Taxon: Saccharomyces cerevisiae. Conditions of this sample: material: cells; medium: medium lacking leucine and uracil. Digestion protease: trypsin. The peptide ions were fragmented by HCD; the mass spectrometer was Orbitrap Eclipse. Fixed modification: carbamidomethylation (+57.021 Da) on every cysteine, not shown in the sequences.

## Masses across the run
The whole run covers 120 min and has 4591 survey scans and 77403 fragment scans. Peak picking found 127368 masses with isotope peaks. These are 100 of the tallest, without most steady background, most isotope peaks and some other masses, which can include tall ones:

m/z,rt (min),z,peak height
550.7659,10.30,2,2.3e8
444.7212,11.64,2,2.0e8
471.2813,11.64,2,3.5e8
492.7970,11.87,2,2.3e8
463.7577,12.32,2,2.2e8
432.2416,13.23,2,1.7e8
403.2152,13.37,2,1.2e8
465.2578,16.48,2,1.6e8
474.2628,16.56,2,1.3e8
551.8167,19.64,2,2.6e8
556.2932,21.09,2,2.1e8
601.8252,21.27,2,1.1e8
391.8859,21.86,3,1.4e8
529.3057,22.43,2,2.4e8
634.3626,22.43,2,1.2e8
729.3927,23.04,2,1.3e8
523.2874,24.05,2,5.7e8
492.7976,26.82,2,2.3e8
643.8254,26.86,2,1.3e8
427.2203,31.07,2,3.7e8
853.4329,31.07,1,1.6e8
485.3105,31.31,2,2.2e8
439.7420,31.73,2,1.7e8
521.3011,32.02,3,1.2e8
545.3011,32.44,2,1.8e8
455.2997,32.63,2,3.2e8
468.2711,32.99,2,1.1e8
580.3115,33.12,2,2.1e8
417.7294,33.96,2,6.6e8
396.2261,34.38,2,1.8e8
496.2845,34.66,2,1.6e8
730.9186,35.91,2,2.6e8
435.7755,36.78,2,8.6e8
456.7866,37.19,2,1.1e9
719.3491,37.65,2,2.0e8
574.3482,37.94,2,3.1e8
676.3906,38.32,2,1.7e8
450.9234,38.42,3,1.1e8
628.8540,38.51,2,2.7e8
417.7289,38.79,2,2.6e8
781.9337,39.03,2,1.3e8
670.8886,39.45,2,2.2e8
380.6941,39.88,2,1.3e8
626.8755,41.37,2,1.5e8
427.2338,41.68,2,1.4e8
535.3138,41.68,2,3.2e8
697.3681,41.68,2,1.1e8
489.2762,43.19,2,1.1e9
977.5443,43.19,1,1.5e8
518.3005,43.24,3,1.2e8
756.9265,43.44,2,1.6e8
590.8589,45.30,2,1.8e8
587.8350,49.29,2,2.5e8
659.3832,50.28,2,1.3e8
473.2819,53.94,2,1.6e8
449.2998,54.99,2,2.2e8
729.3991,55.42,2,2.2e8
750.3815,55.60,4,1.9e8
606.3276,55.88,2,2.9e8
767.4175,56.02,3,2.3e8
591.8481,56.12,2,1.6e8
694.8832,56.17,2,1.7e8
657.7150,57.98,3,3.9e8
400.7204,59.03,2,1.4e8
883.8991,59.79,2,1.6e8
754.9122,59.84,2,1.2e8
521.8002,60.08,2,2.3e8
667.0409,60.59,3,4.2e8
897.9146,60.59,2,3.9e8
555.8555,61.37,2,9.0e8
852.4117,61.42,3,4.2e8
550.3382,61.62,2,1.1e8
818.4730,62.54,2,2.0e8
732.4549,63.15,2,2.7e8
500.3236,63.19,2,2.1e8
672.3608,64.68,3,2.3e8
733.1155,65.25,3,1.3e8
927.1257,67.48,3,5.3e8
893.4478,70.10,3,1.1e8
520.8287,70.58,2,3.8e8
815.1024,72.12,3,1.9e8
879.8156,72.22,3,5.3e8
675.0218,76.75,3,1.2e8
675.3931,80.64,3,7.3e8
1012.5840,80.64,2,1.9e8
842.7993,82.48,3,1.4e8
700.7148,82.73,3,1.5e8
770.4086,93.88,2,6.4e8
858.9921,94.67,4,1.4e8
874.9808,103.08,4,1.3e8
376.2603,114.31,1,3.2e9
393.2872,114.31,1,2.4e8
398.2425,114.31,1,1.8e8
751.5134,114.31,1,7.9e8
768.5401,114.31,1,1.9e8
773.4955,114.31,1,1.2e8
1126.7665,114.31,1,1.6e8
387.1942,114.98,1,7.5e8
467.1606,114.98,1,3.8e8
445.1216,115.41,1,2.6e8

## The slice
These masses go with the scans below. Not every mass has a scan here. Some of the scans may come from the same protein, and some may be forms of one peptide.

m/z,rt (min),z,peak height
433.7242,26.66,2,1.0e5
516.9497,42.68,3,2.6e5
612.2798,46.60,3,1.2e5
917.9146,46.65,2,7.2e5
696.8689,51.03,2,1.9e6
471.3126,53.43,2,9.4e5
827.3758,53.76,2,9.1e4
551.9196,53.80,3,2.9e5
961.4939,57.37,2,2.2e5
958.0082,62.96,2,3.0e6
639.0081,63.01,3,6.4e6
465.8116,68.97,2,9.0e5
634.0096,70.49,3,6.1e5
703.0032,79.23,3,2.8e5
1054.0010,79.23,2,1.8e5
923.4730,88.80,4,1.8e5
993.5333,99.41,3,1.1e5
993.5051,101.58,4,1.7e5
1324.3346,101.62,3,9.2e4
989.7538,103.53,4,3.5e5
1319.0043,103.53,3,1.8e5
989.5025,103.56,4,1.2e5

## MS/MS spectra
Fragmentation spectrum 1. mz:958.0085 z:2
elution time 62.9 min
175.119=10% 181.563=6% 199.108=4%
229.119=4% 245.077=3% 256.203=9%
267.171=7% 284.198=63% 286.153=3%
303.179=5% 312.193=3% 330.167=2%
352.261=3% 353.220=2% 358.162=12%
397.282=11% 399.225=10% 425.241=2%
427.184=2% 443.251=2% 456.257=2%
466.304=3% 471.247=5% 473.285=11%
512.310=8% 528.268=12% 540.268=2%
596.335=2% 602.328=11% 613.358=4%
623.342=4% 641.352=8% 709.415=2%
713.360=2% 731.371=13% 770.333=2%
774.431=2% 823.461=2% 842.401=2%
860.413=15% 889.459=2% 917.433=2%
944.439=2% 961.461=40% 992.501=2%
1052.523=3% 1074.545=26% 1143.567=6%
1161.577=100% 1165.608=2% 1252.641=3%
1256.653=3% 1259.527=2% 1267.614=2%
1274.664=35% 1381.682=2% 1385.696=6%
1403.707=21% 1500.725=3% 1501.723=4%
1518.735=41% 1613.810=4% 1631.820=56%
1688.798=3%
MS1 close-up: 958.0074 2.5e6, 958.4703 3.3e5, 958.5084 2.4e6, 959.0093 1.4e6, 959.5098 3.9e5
Explained peaks: 175.119 -> y1; 229.119 -> LD internal; 245.077 -> DE internal; 256.203 -> a2; 267.171 -> b2-NH3; 284.198 -> b2; 286.153 -> y2-NH3; 303.179 -> y2; 330.167 -> EIS internal; 358.162 -> LDE internal; 397.282 -> b3; 399.225 -> K[Acetyl]LD internal; 443.251 -> EISL internal; 456.257 -> y3-NH3; 471.247 -> LDEI internal; 473.285 -> y3; 512.310 -> b4; 528.268 -> K[Acetyl]LDE internal; 602.328 -> y4; 613.358 -> a5; 623.342 -> b5-H2O; 641.352 -> b5; 713.360 -> y5-H2O; 731.371 -> y5; 823.461 -> b7-H2O; 842.401 -> y6-H2O; 860.413 -> y6; 944.439 -> y7-NH3; 961.461 -> y7; 1074.545 -> y8; 1143.567 -> y9-H2O; 1161.577 -> y9; 1256.653 -> y10-H2O; 1274.664 -> y10; 1385.696 -> y11-H2O; 1403.707 -> y11; 1500.725 -> y12-H2O; 1501.723 -> y12-H2O 13C; 1518.735 -> y12; 1613.810 -> y13-H2O; 1631.820 -> y13
First choice: LK[Acetyl]LDEISLTEEEK[Acetyl]QR 90%
Source protein: CTP synthase 1 (URA7, P28274)

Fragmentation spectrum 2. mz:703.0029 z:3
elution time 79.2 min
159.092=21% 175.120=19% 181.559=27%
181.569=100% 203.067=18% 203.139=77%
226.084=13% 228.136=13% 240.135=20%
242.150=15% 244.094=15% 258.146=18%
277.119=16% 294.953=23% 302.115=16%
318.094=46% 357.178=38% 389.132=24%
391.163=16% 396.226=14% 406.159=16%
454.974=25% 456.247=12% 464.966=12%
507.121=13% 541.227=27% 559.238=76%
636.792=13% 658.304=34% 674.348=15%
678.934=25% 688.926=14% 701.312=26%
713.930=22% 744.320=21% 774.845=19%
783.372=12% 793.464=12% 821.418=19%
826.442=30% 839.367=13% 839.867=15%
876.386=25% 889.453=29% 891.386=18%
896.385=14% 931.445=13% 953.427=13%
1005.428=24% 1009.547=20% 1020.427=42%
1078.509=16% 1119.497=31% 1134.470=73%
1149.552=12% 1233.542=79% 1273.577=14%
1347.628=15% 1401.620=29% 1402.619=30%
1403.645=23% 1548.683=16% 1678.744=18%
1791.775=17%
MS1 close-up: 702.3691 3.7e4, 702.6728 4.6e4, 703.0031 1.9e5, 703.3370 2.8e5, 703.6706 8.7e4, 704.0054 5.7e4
Explained peaks: 203.067 -> b2; 203.139 -> y2; 318.094 -> b3; 357.178 -> DAK[Acetyl] internal; 389.132 -> b4; 391.163 -> FEN internal; 406.159 -> EEF internal; 456.247 -> DAK[Acetyl]V internal; 541.227 -> b5-H2O; 559.238 -> b5; 636.792 -> b11++; 658.304 -> b6; 701.312 -> b12++; 774.845 -> b13++; 839.367 -> b14++; 839.867 -> b14++ 13C; 896.385 -> b15++; 1401.620 -> b12; 1402.619 -> b12 13C; 1548.683 -> b13; 1791.775 -> b15
First choice: SDDAK[Acetyl]VEEAREEFENIAL 99%
Source protein: Cell wall assembly regulator SMI1 (SMI1, P32566)

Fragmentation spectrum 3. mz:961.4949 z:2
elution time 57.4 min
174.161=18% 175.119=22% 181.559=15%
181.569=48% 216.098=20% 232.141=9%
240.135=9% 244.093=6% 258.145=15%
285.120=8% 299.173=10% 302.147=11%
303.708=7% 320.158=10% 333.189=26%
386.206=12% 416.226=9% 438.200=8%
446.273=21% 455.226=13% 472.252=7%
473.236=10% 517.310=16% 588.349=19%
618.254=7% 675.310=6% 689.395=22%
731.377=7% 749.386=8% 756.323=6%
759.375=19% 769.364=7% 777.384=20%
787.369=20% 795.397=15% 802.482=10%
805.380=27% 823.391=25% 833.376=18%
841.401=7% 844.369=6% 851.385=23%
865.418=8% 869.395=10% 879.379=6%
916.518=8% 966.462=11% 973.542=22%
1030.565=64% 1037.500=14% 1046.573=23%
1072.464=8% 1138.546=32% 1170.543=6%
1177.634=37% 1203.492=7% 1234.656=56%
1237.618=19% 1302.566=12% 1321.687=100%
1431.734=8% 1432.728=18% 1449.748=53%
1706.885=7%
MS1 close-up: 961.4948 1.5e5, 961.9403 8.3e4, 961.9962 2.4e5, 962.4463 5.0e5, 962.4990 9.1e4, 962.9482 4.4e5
Explained peaks: 175.119 -> y1; 216.098 -> b2; 240.135 -> SK[Acetyl]-H2O internal; 258.145 -> SK[Acetyl] internal; 285.120 -> b3-H2O; 299.173 -> K[Acetyl]Q internal; 333.189 -> y3; 386.206 -> SK[Acetyl]Q internal; 446.273 -> y4; 455.226 -> b4-H2O; 473.236 -> b4; 517.310 -> y5; 588.349 -> y6; 689.395 -> y7; 795.397 -> b16++; 802.482 -> y8; 916.518 -> y9; 973.542 -> y10; 1030.565 -> y11; 1177.634 -> y12; 1234.656 -> y13; 1321.687 -> y14; 1431.734 -> y15-H2O; 1432.728 -> y15-NH3; 1449.748 -> y15; 1706.885 -> y17
First choice: TNSK[Acetyl]QSGFGGNLTAALGTR 99%
Source protein: Protein FMP52, mitochondrial (FMP52, P40008)

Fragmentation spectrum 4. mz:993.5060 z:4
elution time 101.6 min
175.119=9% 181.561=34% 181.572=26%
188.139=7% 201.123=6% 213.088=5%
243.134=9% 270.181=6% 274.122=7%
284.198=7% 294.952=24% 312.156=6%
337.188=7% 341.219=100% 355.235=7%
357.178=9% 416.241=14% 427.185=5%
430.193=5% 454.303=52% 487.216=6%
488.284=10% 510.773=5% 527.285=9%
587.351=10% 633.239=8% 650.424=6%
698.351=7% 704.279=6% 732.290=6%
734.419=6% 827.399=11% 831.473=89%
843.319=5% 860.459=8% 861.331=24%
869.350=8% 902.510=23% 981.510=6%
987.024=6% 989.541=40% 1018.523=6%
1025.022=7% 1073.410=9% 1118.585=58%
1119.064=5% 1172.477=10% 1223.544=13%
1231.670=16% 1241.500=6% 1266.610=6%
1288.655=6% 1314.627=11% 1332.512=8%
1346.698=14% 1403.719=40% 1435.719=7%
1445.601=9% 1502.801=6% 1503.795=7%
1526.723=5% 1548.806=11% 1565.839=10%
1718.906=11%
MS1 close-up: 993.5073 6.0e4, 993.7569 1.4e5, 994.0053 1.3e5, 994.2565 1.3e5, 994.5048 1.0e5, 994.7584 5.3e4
Explained peaks: 175.119 -> y1; 201.123 -> TV internal; 213.088 -> PD internal; 243.134 -> IE internal; 274.122 -> CI internal; 284.198 -> K[Acetyl]I internal; 312.156 -> PVD internal; 341.219 -> b3; 355.235 -> AK[Acetyl]I internal; 357.178 -> ELGG internal; 416.241 -> y7++; 427.185 -> PVDD internal; 454.303 -> b4; 488.284 -> y4; 510.773 -> b10-H2O++; 587.351 -> y5; 650.424 -> b6; 698.351 -> PDVCII internal; 734.419 -> y6; 831.473 -> y7; 902.510 -> y8; 989.541 -> y9; 1118.585 -> y10; 1231.670 -> y11; 1314.627 -> b12; 1346.698 -> y12; 1403.719 -> y13
First choice: VAK[Acetyl]IPVDDTGM[Oxidation]EPDVCIIELGGTVGDIESAPFVEALR 95%
Source protein: CTP synthase 1 (URA7, P28274)

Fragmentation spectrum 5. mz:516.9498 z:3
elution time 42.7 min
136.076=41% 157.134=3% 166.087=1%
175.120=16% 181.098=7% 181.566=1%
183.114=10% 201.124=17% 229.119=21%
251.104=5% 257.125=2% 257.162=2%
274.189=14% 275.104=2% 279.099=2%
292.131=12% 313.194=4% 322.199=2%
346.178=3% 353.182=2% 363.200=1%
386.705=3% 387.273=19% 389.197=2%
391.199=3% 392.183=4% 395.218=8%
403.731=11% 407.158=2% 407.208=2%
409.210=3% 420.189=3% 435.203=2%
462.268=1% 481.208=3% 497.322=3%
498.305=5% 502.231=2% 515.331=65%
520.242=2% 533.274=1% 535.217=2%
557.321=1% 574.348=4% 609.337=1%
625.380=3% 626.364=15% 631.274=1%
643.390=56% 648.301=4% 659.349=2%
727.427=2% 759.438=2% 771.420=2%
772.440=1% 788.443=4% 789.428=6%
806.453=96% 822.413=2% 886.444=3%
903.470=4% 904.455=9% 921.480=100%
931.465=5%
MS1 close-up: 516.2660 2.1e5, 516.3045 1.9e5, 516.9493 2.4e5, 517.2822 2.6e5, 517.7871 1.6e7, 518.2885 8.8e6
Explained peaks: 136.076 -> imm Y; 175.120 -> y1; 557.321 -> b4; 659.349 -> y5; 727.427 -> b5; 822.413 -> y6
First choice: RTWIK[Acetyl]YQENLR 25%; alternatively none of these 75%
Source protein: Cell wall assembly regulator SMI1 (SMI1, P32566), if the peptide is right

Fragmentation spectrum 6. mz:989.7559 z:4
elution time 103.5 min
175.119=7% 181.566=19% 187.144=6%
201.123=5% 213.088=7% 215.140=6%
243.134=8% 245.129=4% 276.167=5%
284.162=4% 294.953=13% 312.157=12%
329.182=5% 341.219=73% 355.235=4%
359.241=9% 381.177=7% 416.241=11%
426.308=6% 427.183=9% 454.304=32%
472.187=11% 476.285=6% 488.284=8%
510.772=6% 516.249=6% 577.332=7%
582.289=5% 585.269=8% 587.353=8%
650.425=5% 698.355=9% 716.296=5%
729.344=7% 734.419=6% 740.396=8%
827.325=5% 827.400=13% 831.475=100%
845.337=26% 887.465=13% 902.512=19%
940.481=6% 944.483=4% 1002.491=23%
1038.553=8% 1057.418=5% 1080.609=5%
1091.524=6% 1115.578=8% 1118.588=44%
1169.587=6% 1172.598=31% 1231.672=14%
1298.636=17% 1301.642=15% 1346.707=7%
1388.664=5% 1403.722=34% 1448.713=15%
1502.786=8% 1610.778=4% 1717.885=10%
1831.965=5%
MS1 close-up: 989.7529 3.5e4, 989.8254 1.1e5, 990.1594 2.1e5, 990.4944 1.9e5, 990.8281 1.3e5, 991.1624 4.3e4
Explained peaks: 175.119 -> y1; 201.123 -> TV internal; 213.088 -> PD internal; 215.140 -> IE-CO internal; 243.134 -> IE internal; 245.129 -> PF internal; 312.157 -> PVD internal; 329.182 -> LGGT internal; 341.219 -> b3; 355.235 -> AK[Acetyl]I internal; 359.241 -> y3; 416.241 -> y7++; 426.308 -> a4; 427.183 -> PVDD internal; 454.304 -> b4; 472.187 -> PDVC internal; 488.284 -> y4; 510.772 -> b10-H2O++; 516.249 -> CIIE internal; 585.269 -> PDVCI internal; 587.353 -> y5; 650.425 -> b6; 698.355 -> PDVCII internal; 734.419 -> y6; 831.475 -> y7; 902.512 -> y8; 1038.553 -> b10; 1118.588 -> y10; 1169.587 -> b11; 1231.672 -> y11; 1298.636 -> b12; 1346.707 -> y12; 1403.722 -> y13; 1502.786 -> y14; 1717.885 -> y17
First choice: VAK[Acetyl]IPVDDTGMEPDVCIIELGGTVGDIESAPFVEALR via the M+1 peak 98%
Source protein: CTP synthase 1 (URA7, P28274)

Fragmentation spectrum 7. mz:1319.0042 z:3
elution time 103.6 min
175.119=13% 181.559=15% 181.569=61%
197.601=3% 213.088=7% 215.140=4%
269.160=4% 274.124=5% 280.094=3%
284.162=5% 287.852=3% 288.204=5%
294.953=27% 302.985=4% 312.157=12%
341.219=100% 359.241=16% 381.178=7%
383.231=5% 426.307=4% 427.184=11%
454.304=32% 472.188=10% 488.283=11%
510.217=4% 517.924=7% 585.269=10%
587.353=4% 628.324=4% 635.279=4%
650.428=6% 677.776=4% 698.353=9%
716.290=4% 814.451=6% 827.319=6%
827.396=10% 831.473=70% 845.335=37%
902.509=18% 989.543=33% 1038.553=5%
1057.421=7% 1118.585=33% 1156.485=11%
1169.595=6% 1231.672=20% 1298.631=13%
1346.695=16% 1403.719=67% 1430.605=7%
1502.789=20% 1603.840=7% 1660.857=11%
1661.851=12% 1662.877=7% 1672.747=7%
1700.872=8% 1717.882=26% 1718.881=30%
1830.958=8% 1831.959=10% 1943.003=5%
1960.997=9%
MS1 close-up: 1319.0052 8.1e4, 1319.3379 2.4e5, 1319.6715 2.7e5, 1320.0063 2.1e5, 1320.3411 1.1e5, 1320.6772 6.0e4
Compared with scan 4, this peptide measures about 16.00 Da lighter. The peaks in common include that scan's y5, y7, y8, y9, y10, y11, y12 and y13. Moved by the same mass: that scan's b12 to 1298.631.
Explained peaks: 175.119 -> y1; 213.088 -> PD internal; 274.124 -> CI internal; 288.204 -> y2; 312.157 -> PVD internal; 341.219 -> b3; 359.241 -> y3; 383.231 -> b7++; 426.307 -> a4; 427.184 -> PVDD internal; 454.304 -> b4; 472.188 -> PDVC internal; 488.283 -> y4; 585.269 -> PDVCI internal; 587.353 -> y5; 650.428 -> b6; 698.353 -> b13++; 814.451 -> y7-NH3; 831.473 -> y7; 902.509 -> y8; 989.543 -> y9; 1038.553 -> b10; 1118.585 -> y10; 1169.595 -> b11; 1231.672 -> y11; 1298.631 -> b12; 1346.695 -> y12; 1403.719 -> y13; 1502.789 -> y14; 1603.840 -> y15; 1660.857 -> y16; 1661.851 -> y16 13C; 1717.882 -> y17; 1718.881 -> y17 13C; 1830.958 -> y18; 1831.959 -> y18 13C
First choice: VAK[Acetyl]IPVDDTGMEPDVCIIELGGTVGDIESAPFVEALR 98%
Source protein: CTP synthase 1 (URA7, P28274)

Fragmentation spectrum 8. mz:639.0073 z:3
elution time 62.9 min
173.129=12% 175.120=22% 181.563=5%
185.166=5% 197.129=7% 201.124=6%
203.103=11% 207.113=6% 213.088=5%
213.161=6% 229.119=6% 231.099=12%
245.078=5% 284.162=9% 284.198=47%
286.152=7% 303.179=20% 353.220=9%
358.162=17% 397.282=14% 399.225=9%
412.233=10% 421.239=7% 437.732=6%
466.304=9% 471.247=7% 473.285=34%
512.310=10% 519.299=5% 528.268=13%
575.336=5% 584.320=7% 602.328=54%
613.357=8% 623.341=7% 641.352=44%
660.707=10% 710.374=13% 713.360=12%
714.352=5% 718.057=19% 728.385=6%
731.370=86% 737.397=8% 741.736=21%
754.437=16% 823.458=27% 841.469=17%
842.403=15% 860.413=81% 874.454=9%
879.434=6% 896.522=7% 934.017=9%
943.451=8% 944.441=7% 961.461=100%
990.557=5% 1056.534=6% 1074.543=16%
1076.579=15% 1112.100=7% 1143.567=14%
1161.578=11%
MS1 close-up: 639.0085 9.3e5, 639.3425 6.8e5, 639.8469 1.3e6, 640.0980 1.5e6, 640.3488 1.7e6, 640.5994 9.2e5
The same neutral mass as scan 1, in a different charge state and at about the same time. Shared peaks include that scan's y2, y3, y4, y5, y6, y7, y8 and y9.
Explained peaks: 173.129 -> IS-CO internal; 175.120 -> y1; 201.124 -> IS internal; 203.103 -> TE-CO internal; 213.088 -> TE-H2O internal; 229.119 -> LD internal; 231.099 -> TE internal; 245.078 -> DE internal; 284.198 -> b2; 286.152 -> y2-NH3; 303.179 -> y2; 358.162 -> LDE internal; 397.282 -> b3; 399.225 -> K[Acetyl]LD internal; 412.233 -> b7-H2O++; 421.239 -> b7++; 471.247 -> LDEI internal; 473.285 -> y3; 512.310 -> b4; 519.299 -> b9-H2O++; 528.268 -> K[Acetyl]LDE internal; 584.320 -> y4-H2O; 602.328 -> y4; 613.357 -> a5; 623.341 -> b5-H2O; 641.352 -> b5; 713.360 -> y5-H2O; 731.370 -> y5; 754.437 -> b6; 823.458 -> b7-H2O; 841.469 -> b7; 842.403 -> y6-H2O; 860.413 -> y6; 943.451 -> y7-H2O; 944.441 -> y7-NH3; 961.461 -> y7; 1056.534 -> y8-H2O; 1074.543 -> y8; 1143.567 -> y9-H2O; 1161.578 -> y9
First choice: LK[Acetyl]LDEISLTEEEK[Acetyl]QR 75%; alternatively [Acetyl]-LKLDEISLTEEEK[Acetyl]QR 10%; alternatively none of these 15%
Same sequence; the site is what is uncertain.
Source protein: CTP synthase 1 (URA7, P28274)

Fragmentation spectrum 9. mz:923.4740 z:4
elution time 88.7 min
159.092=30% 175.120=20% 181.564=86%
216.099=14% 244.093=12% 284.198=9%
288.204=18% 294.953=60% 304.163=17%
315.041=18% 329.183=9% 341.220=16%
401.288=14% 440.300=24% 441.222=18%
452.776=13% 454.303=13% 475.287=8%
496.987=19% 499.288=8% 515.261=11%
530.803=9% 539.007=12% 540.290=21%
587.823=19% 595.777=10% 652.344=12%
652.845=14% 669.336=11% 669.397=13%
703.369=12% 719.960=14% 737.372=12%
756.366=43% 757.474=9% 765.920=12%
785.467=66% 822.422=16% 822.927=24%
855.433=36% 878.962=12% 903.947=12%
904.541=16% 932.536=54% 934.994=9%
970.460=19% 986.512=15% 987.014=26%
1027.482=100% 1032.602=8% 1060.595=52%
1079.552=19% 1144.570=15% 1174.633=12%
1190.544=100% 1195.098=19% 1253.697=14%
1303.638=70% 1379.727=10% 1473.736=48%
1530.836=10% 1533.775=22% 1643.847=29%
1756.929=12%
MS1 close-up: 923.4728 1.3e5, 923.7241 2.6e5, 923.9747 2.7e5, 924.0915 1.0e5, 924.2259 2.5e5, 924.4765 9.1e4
Explained peaks: 159.092 -> imm W; 175.120 -> y1; 216.099 -> SQ internal; 244.093 -> NE internal; 284.198 -> b3; 304.163 -> y2; 329.183 -> SQI internal; 341.220 -> K[Acetyl]K[Acetyl] internal; 440.300 -> b4; 441.222 -> y3; 454.303 -> IK[Acetyl]K[Acetyl] internal; 499.288 -> SQIK[Acetyl] internal; 515.261 -> WSQI internal; 530.803 -> b9++; 540.290 -> y4; 587.823 -> b10++; 595.777 -> y10++; 652.344 -> b11++; 652.845 -> b11++ 13C; 669.336 -> y5; 737.372 -> y12++; 756.366 -> y6; 757.474 -> a7; 785.467 -> b7; 822.422 -> y13++; 822.927 -> y13++ 13C; 855.433 -> y7; 878.962 -> y14++; 903.947 -> b15++; 904.541 -> a8; 932.536 -> b8; 970.460 -> y8; 986.512 -> y16++; 987.014 -> y16++ 13C; 1027.482 -> y9; 1032.602 -> a9; 1060.595 -> b9; 1079.552 -> y17++; 1174.633 -> b10; 1190.544 -> y10; 1303.638 -> y11; 1473.736 -> y12; 1533.775 -> b13; 1643.847 -> y13; 1756.929 -> y14
First choice: LGLRPTFFQNETEWSQIK[Acetyl]K[Acetyl]LYGDVSEVHER 90%
Source protein: CTP synthase 1 (URA7, P28274)

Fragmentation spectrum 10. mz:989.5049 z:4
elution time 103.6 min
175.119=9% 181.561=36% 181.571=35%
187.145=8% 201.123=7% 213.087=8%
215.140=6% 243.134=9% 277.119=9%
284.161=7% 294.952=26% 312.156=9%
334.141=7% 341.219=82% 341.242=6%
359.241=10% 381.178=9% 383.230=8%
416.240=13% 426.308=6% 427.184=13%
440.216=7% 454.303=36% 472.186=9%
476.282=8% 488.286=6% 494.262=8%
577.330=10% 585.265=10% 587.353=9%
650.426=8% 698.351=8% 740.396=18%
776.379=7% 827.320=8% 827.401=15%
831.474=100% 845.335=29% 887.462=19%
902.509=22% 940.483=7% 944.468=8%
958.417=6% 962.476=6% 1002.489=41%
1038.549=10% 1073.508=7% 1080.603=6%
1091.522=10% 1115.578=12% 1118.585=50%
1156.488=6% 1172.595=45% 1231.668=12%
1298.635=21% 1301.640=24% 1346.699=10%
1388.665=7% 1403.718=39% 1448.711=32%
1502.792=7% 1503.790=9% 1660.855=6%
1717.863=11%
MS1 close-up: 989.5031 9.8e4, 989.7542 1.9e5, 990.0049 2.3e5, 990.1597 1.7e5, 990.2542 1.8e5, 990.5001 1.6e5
The same neutral mass as scan 7, in a different charge state and at about the same time. Recurring here: that scan's y8, y10, y11, y12, y13, y14, y16 and y17.
Explained peaks: 175.119 -> y1; 201.123 -> TV internal; 213.087 -> PD internal; 215.140 -> IE-CO internal; 243.134 -> IE internal; 312.156 -> PVD internal; 341.219 -> b3; 359.241 -> y3; 383.230 -> b7++; 416.240 -> y7++; 426.308 -> a4; 427.184 -> PVDD internal; 454.303 -> b4; 472.186 -> PDVC internal; 488.286 -> y4; 587.353 -> y5; 650.426 -> b6; 698.351 -> b13++; 831.474 -> y7; 902.509 -> y8; 1038.549 -> b10; 1118.585 -> y10; 1231.668 -> y11; 1298.635 -> b12; 1346.699 -> y12; 1403.718 -> y13; 1502.792 -> y14; 1503.790 -> y14 13C; 1660.855 -> y16; 1717.863 -> y17
First choice: VAK[Acetyl]IPVDDTGMEPDVCIIELGGTVGDIESAPFVEALR 85%; alternatively [Acetyl]-VAKIPVDDTGMEPDVCIIELGGTVGDIESAPFVEALR 15%
Same sequence; the site is what is uncertain.
Source protein: CTP synthase 1 (URA7, P28274)

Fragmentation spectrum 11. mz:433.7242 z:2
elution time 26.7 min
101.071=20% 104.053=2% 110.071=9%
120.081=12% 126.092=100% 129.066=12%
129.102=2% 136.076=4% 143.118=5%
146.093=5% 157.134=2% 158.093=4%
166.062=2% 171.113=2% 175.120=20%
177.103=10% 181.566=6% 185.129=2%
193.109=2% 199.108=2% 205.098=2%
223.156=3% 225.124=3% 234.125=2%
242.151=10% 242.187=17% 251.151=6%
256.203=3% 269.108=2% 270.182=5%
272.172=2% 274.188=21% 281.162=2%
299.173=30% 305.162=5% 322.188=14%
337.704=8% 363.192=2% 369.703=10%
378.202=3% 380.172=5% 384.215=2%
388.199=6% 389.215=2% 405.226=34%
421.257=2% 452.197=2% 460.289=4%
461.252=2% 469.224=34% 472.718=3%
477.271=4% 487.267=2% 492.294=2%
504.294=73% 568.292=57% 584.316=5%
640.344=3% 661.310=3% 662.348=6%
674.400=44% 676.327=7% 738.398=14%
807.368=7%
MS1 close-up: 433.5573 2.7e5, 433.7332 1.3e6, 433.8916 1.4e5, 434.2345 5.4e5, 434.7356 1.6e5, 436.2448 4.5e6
Explained peaks: nothing assigned
First choice: unidentified

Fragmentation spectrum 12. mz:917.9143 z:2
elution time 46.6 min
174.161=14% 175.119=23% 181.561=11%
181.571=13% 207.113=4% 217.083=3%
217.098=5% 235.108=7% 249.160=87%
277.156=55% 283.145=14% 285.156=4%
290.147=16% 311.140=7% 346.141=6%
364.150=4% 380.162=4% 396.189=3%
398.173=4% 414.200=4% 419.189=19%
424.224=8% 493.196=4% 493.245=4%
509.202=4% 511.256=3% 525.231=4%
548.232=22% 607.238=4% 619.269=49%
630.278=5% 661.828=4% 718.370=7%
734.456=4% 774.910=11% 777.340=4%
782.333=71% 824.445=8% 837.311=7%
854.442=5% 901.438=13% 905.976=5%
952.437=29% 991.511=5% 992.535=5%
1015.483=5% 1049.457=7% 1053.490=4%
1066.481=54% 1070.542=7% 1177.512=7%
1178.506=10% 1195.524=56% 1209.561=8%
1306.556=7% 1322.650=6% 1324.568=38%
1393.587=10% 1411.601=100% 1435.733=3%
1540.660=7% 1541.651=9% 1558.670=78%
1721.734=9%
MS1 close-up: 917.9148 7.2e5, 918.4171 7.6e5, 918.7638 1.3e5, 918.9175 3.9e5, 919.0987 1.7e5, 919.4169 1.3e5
Explained peaks: 175.119 -> y1; 207.113 -> FS-CO internal; 217.083 -> SE internal; 217.098 -> FS-H2O internal; 235.108 -> FS internal; 249.160 -> a2; 277.156 -> b2; 283.145 -> YF-CO internal; 285.156 -> NK[Acetyl] internal; 290.147 -> y2; 311.140 -> YF internal; 346.141 -> FSE-H2O internal; 364.150 -> FSE internal; 380.162 -> YFS-H2O internal; 396.189 -> ENK[Acetyl]-H2O internal; 398.173 -> YFS internal; 414.200 -> ENK[Acetyl] internal; 419.189 -> y3; 424.224 -> b3; 493.196 -> FSEE internal; 493.245 -> b4-H2O; 511.256 -> b4; 525.231 -> y8-NH3++; 548.232 -> y4; 619.269 -> y5; 782.333 -> y6; 952.437 -> y7; 1049.457 -> y8-NH3; 1053.490 -> b8; 1066.481 -> y8; 1177.512 -> y9-H2O; 1178.506 -> y9-NH3; 1195.524 -> y9; 1306.556 -> y10-H2O; 1324.568 -> y10; 1393.587 -> y11-H2O; 1411.601 -> y11; 1540.660 -> y12-H2O; 1541.651 -> y12-NH3; 1558.670 -> y12; 1721.734 -> y13
First choice: IYFSEENK[Acetyl]YAEEDR 99%
Source protein: LSM1-LSM7 complex subunit LSM1 (LSM1, P47017)

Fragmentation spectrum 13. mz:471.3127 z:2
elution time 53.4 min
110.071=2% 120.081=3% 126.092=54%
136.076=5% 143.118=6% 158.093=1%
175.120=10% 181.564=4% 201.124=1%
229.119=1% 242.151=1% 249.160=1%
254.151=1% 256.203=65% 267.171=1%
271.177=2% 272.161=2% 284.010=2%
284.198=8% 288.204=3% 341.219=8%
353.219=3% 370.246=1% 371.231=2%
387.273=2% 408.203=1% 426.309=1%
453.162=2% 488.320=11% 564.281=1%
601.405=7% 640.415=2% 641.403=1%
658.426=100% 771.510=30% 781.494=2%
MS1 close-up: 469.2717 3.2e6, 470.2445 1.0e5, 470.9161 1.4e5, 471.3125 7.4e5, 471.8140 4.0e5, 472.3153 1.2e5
Explained peaks: 126.092 -> imm K(ac)-NH3; 143.118 -> a1; 158.093 -> y1-NH3; 175.120 -> y1; 201.124 -> TV internal; 254.151 -> GLT-H2O internal; 256.203 -> a2; 267.171 -> b2-NH3; 271.177 -> y2-NH3; 272.161 -> GLT internal; 284.198 -> b2; 288.204 -> y2; 341.219 -> b3; 370.246 -> y3-NH3; 371.231 -> GLTV internal; 387.273 -> y3; 488.320 -> y4; 601.405 -> y5; 640.415 -> y6-H2O; 641.403 -> y6-NH3; 658.426 -> y6; 771.510 -> y7
First choice: K[Acetyl]LGLTVIR 98%
Source protein: LSM complex subunit LSM7 (LSM7, P53905)

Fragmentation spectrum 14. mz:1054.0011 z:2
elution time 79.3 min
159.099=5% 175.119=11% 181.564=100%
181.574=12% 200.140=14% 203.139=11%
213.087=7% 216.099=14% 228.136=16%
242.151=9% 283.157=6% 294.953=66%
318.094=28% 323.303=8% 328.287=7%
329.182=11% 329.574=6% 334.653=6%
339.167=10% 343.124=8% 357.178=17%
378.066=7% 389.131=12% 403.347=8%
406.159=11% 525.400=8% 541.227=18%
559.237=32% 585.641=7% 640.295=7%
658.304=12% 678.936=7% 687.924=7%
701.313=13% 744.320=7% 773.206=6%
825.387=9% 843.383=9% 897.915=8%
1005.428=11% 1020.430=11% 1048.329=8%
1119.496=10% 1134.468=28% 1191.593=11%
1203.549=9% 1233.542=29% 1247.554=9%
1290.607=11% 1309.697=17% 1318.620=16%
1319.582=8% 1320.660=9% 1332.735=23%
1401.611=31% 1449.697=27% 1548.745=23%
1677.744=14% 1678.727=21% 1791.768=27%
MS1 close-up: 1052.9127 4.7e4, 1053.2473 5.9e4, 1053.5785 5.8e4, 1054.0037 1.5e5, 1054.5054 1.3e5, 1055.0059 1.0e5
The same neutral mass as scan 2, in a different charge state and at about the same time. Shared peaks include scan 2's b3, b4, b5, b6, b12, b12++, b15 and y2.
Explained peaks: 203.139 -> y2; 318.094 -> b3; 357.178 -> DAK[Acetyl] internal; 389.131 -> b4; 406.159 -> EEF internal; 541.227 -> b5-H2O; 559.237 -> b5; 640.295 -> b6-H2O; 658.304 -> b6; 701.313 -> b12++; 1191.593 -> y10; 1320.660 -> y11; 1401.611 -> b12; 1449.697 -> y12; 1548.745 -> y13; 1677.744 -> b14; 1791.768 -> b15
First choice: SDDAK[Acetyl]VEEAREEFENIAL 99%
Source protein: Cell wall assembly regulator SMI1 (SMI1, P32566)

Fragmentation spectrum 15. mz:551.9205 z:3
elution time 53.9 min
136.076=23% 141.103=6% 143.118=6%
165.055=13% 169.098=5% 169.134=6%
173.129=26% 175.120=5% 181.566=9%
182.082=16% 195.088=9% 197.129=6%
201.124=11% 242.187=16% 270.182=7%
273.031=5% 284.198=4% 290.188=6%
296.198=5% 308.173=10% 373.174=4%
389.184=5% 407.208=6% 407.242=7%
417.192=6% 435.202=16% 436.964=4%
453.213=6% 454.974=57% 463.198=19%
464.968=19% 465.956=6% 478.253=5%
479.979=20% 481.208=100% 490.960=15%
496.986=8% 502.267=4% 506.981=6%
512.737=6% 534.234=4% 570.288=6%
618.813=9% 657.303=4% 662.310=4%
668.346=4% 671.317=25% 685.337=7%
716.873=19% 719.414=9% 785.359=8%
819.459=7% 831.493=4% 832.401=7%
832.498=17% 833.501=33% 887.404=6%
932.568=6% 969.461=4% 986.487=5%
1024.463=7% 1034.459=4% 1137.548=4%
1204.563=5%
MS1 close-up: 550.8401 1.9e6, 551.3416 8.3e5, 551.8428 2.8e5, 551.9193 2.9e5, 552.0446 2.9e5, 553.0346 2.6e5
Explained peaks: 136.076 -> imm Y; 143.118 -> imm K(ac); 182.082 -> y1; 195.088 -> b2; 308.173 -> b3; 407.242 -> b4; 570.288 -> b9++; 662.310 -> b11-H2O++; 671.317 -> b11++; 685.337 -> b6; 832.401 -> b7; 969.461 -> b8
First choice: HGIVYDFHK[Acetyl]SDMY 99%
Source protein: LSM1-LSM7 complex subunit LSM1 (LSM1, P47017)

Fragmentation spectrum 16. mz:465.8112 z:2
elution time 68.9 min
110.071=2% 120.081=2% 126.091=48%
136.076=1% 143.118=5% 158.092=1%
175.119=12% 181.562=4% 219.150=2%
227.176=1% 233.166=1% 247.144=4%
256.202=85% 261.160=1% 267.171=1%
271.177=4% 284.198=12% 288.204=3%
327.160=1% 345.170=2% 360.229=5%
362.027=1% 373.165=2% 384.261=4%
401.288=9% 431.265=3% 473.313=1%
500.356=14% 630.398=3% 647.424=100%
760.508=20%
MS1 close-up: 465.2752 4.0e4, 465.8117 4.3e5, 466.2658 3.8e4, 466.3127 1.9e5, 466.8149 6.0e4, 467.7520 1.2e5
Explained peaks: 120.081 -> imm F; 126.091 -> imm K(ac)-NH3; 143.118 -> a1; 158.092 -> y1-NH3; 175.119 -> y1; 219.150 -> FV-CO internal; 227.176 -> LL internal; 233.166 -> IF-CO internal; 247.144 -> FV internal; 256.202 -> a2; 261.160 -> IF internal; 267.171 -> b2-NH3; 271.177 -> y2-NH3; 284.198 -> b2; 288.204 -> y2; 360.229 -> IFV internal; 384.261 -> y3-NH3; 401.288 -> y3; 431.265 -> b3; 473.313 -> IFVL internal; 500.356 -> y4; 630.398 -> y5-NH3; 647.424 -> y5; 760.508 -> y6
First choice: K[Acetyl]IFVLLR 98%
Source protein: LSM1-LSM7 complex subunit LSM1 (LSM1, P47017)

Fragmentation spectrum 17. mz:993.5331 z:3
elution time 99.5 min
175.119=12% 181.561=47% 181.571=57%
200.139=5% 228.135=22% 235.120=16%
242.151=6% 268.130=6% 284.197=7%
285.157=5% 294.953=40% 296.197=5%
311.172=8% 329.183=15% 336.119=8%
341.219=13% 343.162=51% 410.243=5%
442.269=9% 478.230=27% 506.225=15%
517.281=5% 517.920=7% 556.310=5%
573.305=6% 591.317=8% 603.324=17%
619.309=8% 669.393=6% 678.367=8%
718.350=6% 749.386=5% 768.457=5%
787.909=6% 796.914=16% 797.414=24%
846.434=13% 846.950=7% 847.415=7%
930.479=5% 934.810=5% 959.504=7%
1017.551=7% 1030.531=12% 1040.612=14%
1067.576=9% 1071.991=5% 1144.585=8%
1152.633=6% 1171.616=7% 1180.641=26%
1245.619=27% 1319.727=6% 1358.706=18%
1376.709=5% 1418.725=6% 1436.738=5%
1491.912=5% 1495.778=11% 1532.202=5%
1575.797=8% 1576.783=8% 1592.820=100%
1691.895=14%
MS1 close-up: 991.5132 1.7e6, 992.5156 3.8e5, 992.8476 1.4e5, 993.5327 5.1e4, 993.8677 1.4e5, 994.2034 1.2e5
Explained peaks: 175.119 -> y1; 200.139 -> a2; 228.135 -> b2; 235.120 -> PH internal; 242.151 -> QI internal; 311.172 -> GK[Acetyl]T-H2O internal; 329.183 -> GK[Acetyl]T internal; 336.119 -> GDY internal; 341.219 -> LGK[Acetyl] internal; 343.162 -> b3; 442.269 -> LGK[Acetyl]T internal; 478.230 -> a4; 506.225 -> b4; 591.317 -> a5; 603.324 -> y4; 619.309 -> b5; 718.350 -> y5; 787.909 -> y13-H2O++; 796.914 -> y13++; 797.414 -> y13++ 13C; 846.434 -> b7; 959.504 -> y7; 1030.531 -> y8; 1144.585 -> y9; 1180.641 -> y20++; 1245.619 -> y10; 1358.706 -> y11; 1495.778 -> y12; 1575.797 -> y13-NH3; 1592.820 -> y13; 1691.895 -> y14
First choice: K[Acetyl]GDYLGK[Acetyl]TVQIVPHLTNAIQDWIER 90%
Source protein: CTP synthase 1 (URA7, P28274)

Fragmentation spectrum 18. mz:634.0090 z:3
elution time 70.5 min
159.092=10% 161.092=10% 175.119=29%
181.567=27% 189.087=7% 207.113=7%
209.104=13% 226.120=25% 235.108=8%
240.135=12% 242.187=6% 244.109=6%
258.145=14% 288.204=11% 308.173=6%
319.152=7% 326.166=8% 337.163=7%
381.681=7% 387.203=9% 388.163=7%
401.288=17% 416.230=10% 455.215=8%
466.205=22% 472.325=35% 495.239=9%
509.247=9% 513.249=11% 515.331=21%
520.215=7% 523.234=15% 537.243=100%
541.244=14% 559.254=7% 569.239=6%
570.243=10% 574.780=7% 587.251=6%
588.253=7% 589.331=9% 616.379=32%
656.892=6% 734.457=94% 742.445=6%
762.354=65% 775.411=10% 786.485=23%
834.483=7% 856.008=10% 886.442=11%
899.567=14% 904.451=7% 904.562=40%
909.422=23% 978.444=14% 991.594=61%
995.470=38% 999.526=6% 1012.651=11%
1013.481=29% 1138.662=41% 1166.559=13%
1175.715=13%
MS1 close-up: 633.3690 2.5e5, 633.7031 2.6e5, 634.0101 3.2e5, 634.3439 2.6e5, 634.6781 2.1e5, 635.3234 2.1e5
Explained peaks: 175.119 -> y1; 207.113 -> FS-CO internal; 209.104 -> b2; 226.120 -> PQ internal; 235.108 -> FS internal; 240.135 -> SK[Acetyl]-H2O internal; 258.145 -> SK[Acetyl] internal; 288.204 -> y2; 319.152 -> b3-H2O; 337.163 -> b3; 381.681 -> b7++; 401.288 -> y3; 455.215 -> b8++; 466.205 -> b4; 472.325 -> y4; 509.247 -> a5; 520.215 -> b5-NH3; 537.243 -> b5; 574.780 -> b10-H2O++; 734.457 -> y6; 762.354 -> b7; 904.562 -> y7; 909.422 -> b8; 978.444 -> b9-H2O; 991.594 -> y8; 1138.662 -> y9; 1166.559 -> b10
First choice: HAQEAPQFSK[Acetyl]VYAILR 99%
Source protein: Protein FMP52, mitochondrial (FMP52, P40008)

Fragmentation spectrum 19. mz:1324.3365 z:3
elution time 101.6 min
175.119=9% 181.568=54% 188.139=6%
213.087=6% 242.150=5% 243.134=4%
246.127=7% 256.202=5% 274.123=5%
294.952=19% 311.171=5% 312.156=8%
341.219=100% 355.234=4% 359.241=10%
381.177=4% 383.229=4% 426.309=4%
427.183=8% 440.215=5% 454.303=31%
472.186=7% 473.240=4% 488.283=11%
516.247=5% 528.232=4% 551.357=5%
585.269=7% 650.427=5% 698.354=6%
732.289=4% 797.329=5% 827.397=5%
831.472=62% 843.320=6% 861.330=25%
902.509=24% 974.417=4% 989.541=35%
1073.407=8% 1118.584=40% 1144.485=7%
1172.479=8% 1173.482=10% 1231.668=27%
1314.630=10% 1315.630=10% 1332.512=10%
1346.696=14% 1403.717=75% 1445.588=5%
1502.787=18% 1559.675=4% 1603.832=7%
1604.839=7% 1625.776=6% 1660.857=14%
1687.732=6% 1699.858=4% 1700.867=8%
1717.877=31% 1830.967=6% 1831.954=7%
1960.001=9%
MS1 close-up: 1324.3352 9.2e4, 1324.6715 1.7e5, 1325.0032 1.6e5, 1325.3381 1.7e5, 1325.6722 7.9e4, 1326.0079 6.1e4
Same neutral mass as scan 4, in a different charge state and at about the same time. Shared peaks include that scan's y4, y7, y8, y9, y10, y11, y12 and y13.
Explained peaks: 175.119 -> y1; 213.087 -> PD internal; 242.150 -> AK[Acetyl] internal; 243.134 -> IE internal; 246.127 -> CI-CO internal; 274.123 -> CI internal; 312.156 -> PVD internal; 341.219 -> b3; 355.234 -> AK[Acetyl]I internal; 359.241 -> y3; 383.229 -> b7++; 426.309 -> a4; 427.183 -> PVDD internal; 454.303 -> b4; 472.186 -> PDVC internal; 473.240 -> PFVE internal; 488.283 -> y4; 516.247 -> CIIE internal; 528.232 -> PVDDT internal; 551.357 -> b5; 585.269 -> PDVCI internal; 650.427 -> b6; 698.354 -> PDVCII internal; 831.472 -> y7; 902.509 -> y8; 989.541 -> y9; 1118.584 -> y10; 1231.668 -> y11; 1314.630 -> b12; 1315.630 -> b12 13C; 1346.696 -> y12; 1403.717 -> y13; 1502.787 -> y14; 1603.832 -> y15; 1604.839 -> y15 13C; 1625.776 -> b15; 1660.857 -> y16; 1699.858 -> y17-H2O; 1700.867 -> y17-H2O 13C; 1717.877 -> y17; 1830.967 -> y18; 1960.001 -> y19
First choice: VAK[Acetyl]IPVDDTGM[Oxidation]EPDVCIIELGGTVGDIESAPFVEALR 98%
Source protein: CTP synthase 1 (URA7, P28274)

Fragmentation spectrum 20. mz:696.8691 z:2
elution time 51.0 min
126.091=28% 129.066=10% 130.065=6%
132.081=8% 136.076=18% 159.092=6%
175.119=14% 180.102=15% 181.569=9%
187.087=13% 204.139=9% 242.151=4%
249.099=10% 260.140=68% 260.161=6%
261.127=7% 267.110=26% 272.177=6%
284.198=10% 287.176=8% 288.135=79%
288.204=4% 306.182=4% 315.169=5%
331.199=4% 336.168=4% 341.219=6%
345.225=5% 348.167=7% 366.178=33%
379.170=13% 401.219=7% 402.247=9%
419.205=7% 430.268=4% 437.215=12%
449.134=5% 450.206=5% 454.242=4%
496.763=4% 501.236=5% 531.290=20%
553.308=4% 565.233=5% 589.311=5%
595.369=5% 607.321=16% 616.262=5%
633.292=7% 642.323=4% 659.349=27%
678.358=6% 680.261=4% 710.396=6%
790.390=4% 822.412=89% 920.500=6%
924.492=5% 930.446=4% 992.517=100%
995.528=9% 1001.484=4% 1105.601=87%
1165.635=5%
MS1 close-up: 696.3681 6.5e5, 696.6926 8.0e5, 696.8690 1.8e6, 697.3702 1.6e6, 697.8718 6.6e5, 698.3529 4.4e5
Explained peaks: 126.091 -> imm K(ac)-NH3; 136.076 -> imm Y; 159.092 -> imm W; 175.119 -> y1; 260.140 -> a2; 284.198 -> IK[Acetyl] internal; 288.135 -> b2; 288.204 -> y2; 401.219 -> b3; 402.247 -> y3; 496.763 -> y7++; 531.290 -> y4; 553.308 -> y8++; 642.323 -> y5-NH3; 659.349 -> y5; 822.412 -> y6; 992.517 -> y7; 1105.601 -> y8
First choice: TWIK[Acetyl]YQENLR 99%
Source protein: Cell wall assembly regulator SMI1 (SMI1, P32566)

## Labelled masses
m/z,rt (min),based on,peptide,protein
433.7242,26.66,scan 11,no label,-
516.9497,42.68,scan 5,RTWIK[Acetyl]YQENLR (only a guess),"SMI1, if the peptide is right"
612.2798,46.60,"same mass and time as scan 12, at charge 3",IYFSEENK[Acetyl]YAEEDR,LSM1
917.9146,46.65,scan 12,IYFSEENK[Acetyl]YAEEDR,LSM1
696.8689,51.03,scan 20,TWIK[Acetyl]YQENLR,SMI1
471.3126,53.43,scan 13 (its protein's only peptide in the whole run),K[Acetyl]LGLTVIR,LSM7 (rests on one peptide)
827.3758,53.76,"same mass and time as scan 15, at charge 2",HGIVYDFHK[Acetyl]SDMY,LSM1
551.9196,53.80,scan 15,HGIVYDFHK[Acetyl]SDMY,LSM1
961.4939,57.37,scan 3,TNSK[Acetyl]QSGFGGNLTAALGTR,FMP52
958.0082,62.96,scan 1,LK[Acetyl]LDEISLTEEEK[Acetyl]QR,URA7
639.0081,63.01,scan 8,LK[Acetyl]LDEISLTEEEK[Acetyl]QR (site uncertain),URA7
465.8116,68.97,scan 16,K[Acetyl]IFVLLR,LSM1
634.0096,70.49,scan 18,HAQEAPQFSK[Acetyl]VYAILR,FMP52
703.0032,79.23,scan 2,SDDAK[Acetyl]VEEAREEFENIAL,SMI1
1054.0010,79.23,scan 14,SDDAK[Acetyl]VEEAREEFENIAL,SMI1
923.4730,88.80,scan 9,LGLRPTFFQNETEWSQIK[Acetyl]K[Acetyl]LYGDVSEVHER,URA7
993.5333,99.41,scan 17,K[Acetyl]GDYLGK[Acetyl]TVQIVPHLTNAIQDWIER,URA7
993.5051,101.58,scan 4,VAK[Acetyl]IPVDDTGM[Oxidation]EPDVCIIELGGTVGDIESAPFVEALR,URA7
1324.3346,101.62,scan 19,VAK[Acetyl]IPVDDTGM[Oxidation]EPDVCIIELGGTVGDIESAPFVEALR,URA7
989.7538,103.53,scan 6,VAK[Acetyl]IPVDDTGMEPDVCIIELGGTVGDIESAPFVEALR via the M+1 peak,URA7
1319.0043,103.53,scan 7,VAK[Acetyl]IPVDDTGMEPDVCIIELGGTVGDIESAPFVEALR,URA7
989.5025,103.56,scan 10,VAK[Acetyl]IPVDDTGMEPDVCIIELGGTVGDIESAPFVEALR (site uncertain),URA7

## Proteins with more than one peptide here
- Scans 1, 4, 6, 7, 8, 9, 10, 17 and 19: 4 peptides of CTP synthase 1 (URA7, P28274). These scans cover residues 103-164, 268-282 and 457-486 of its 579 residues.
- Scans 2, 14 and 20: 2 peptides of Cell wall assembly regulator SMI1 (SMI1, P32566). These scans cover residues 335-344 and 488-505 of its 505 residues. Scan 5 may belong here too.
- Scans 3 and 18: 2 peptides of Protein FMP52, mitochondrial (FMP52, P40008). These scans cover residues 19-34 and 157-175 of its 231 residues.
- Scans 12, 15 and 16: 3 peptides of LSM1-LSM7 complex subunit LSM1 (LSM1, P47017). These scans cover residues 53-59, 86-99 and 160-172 of its 172 residues.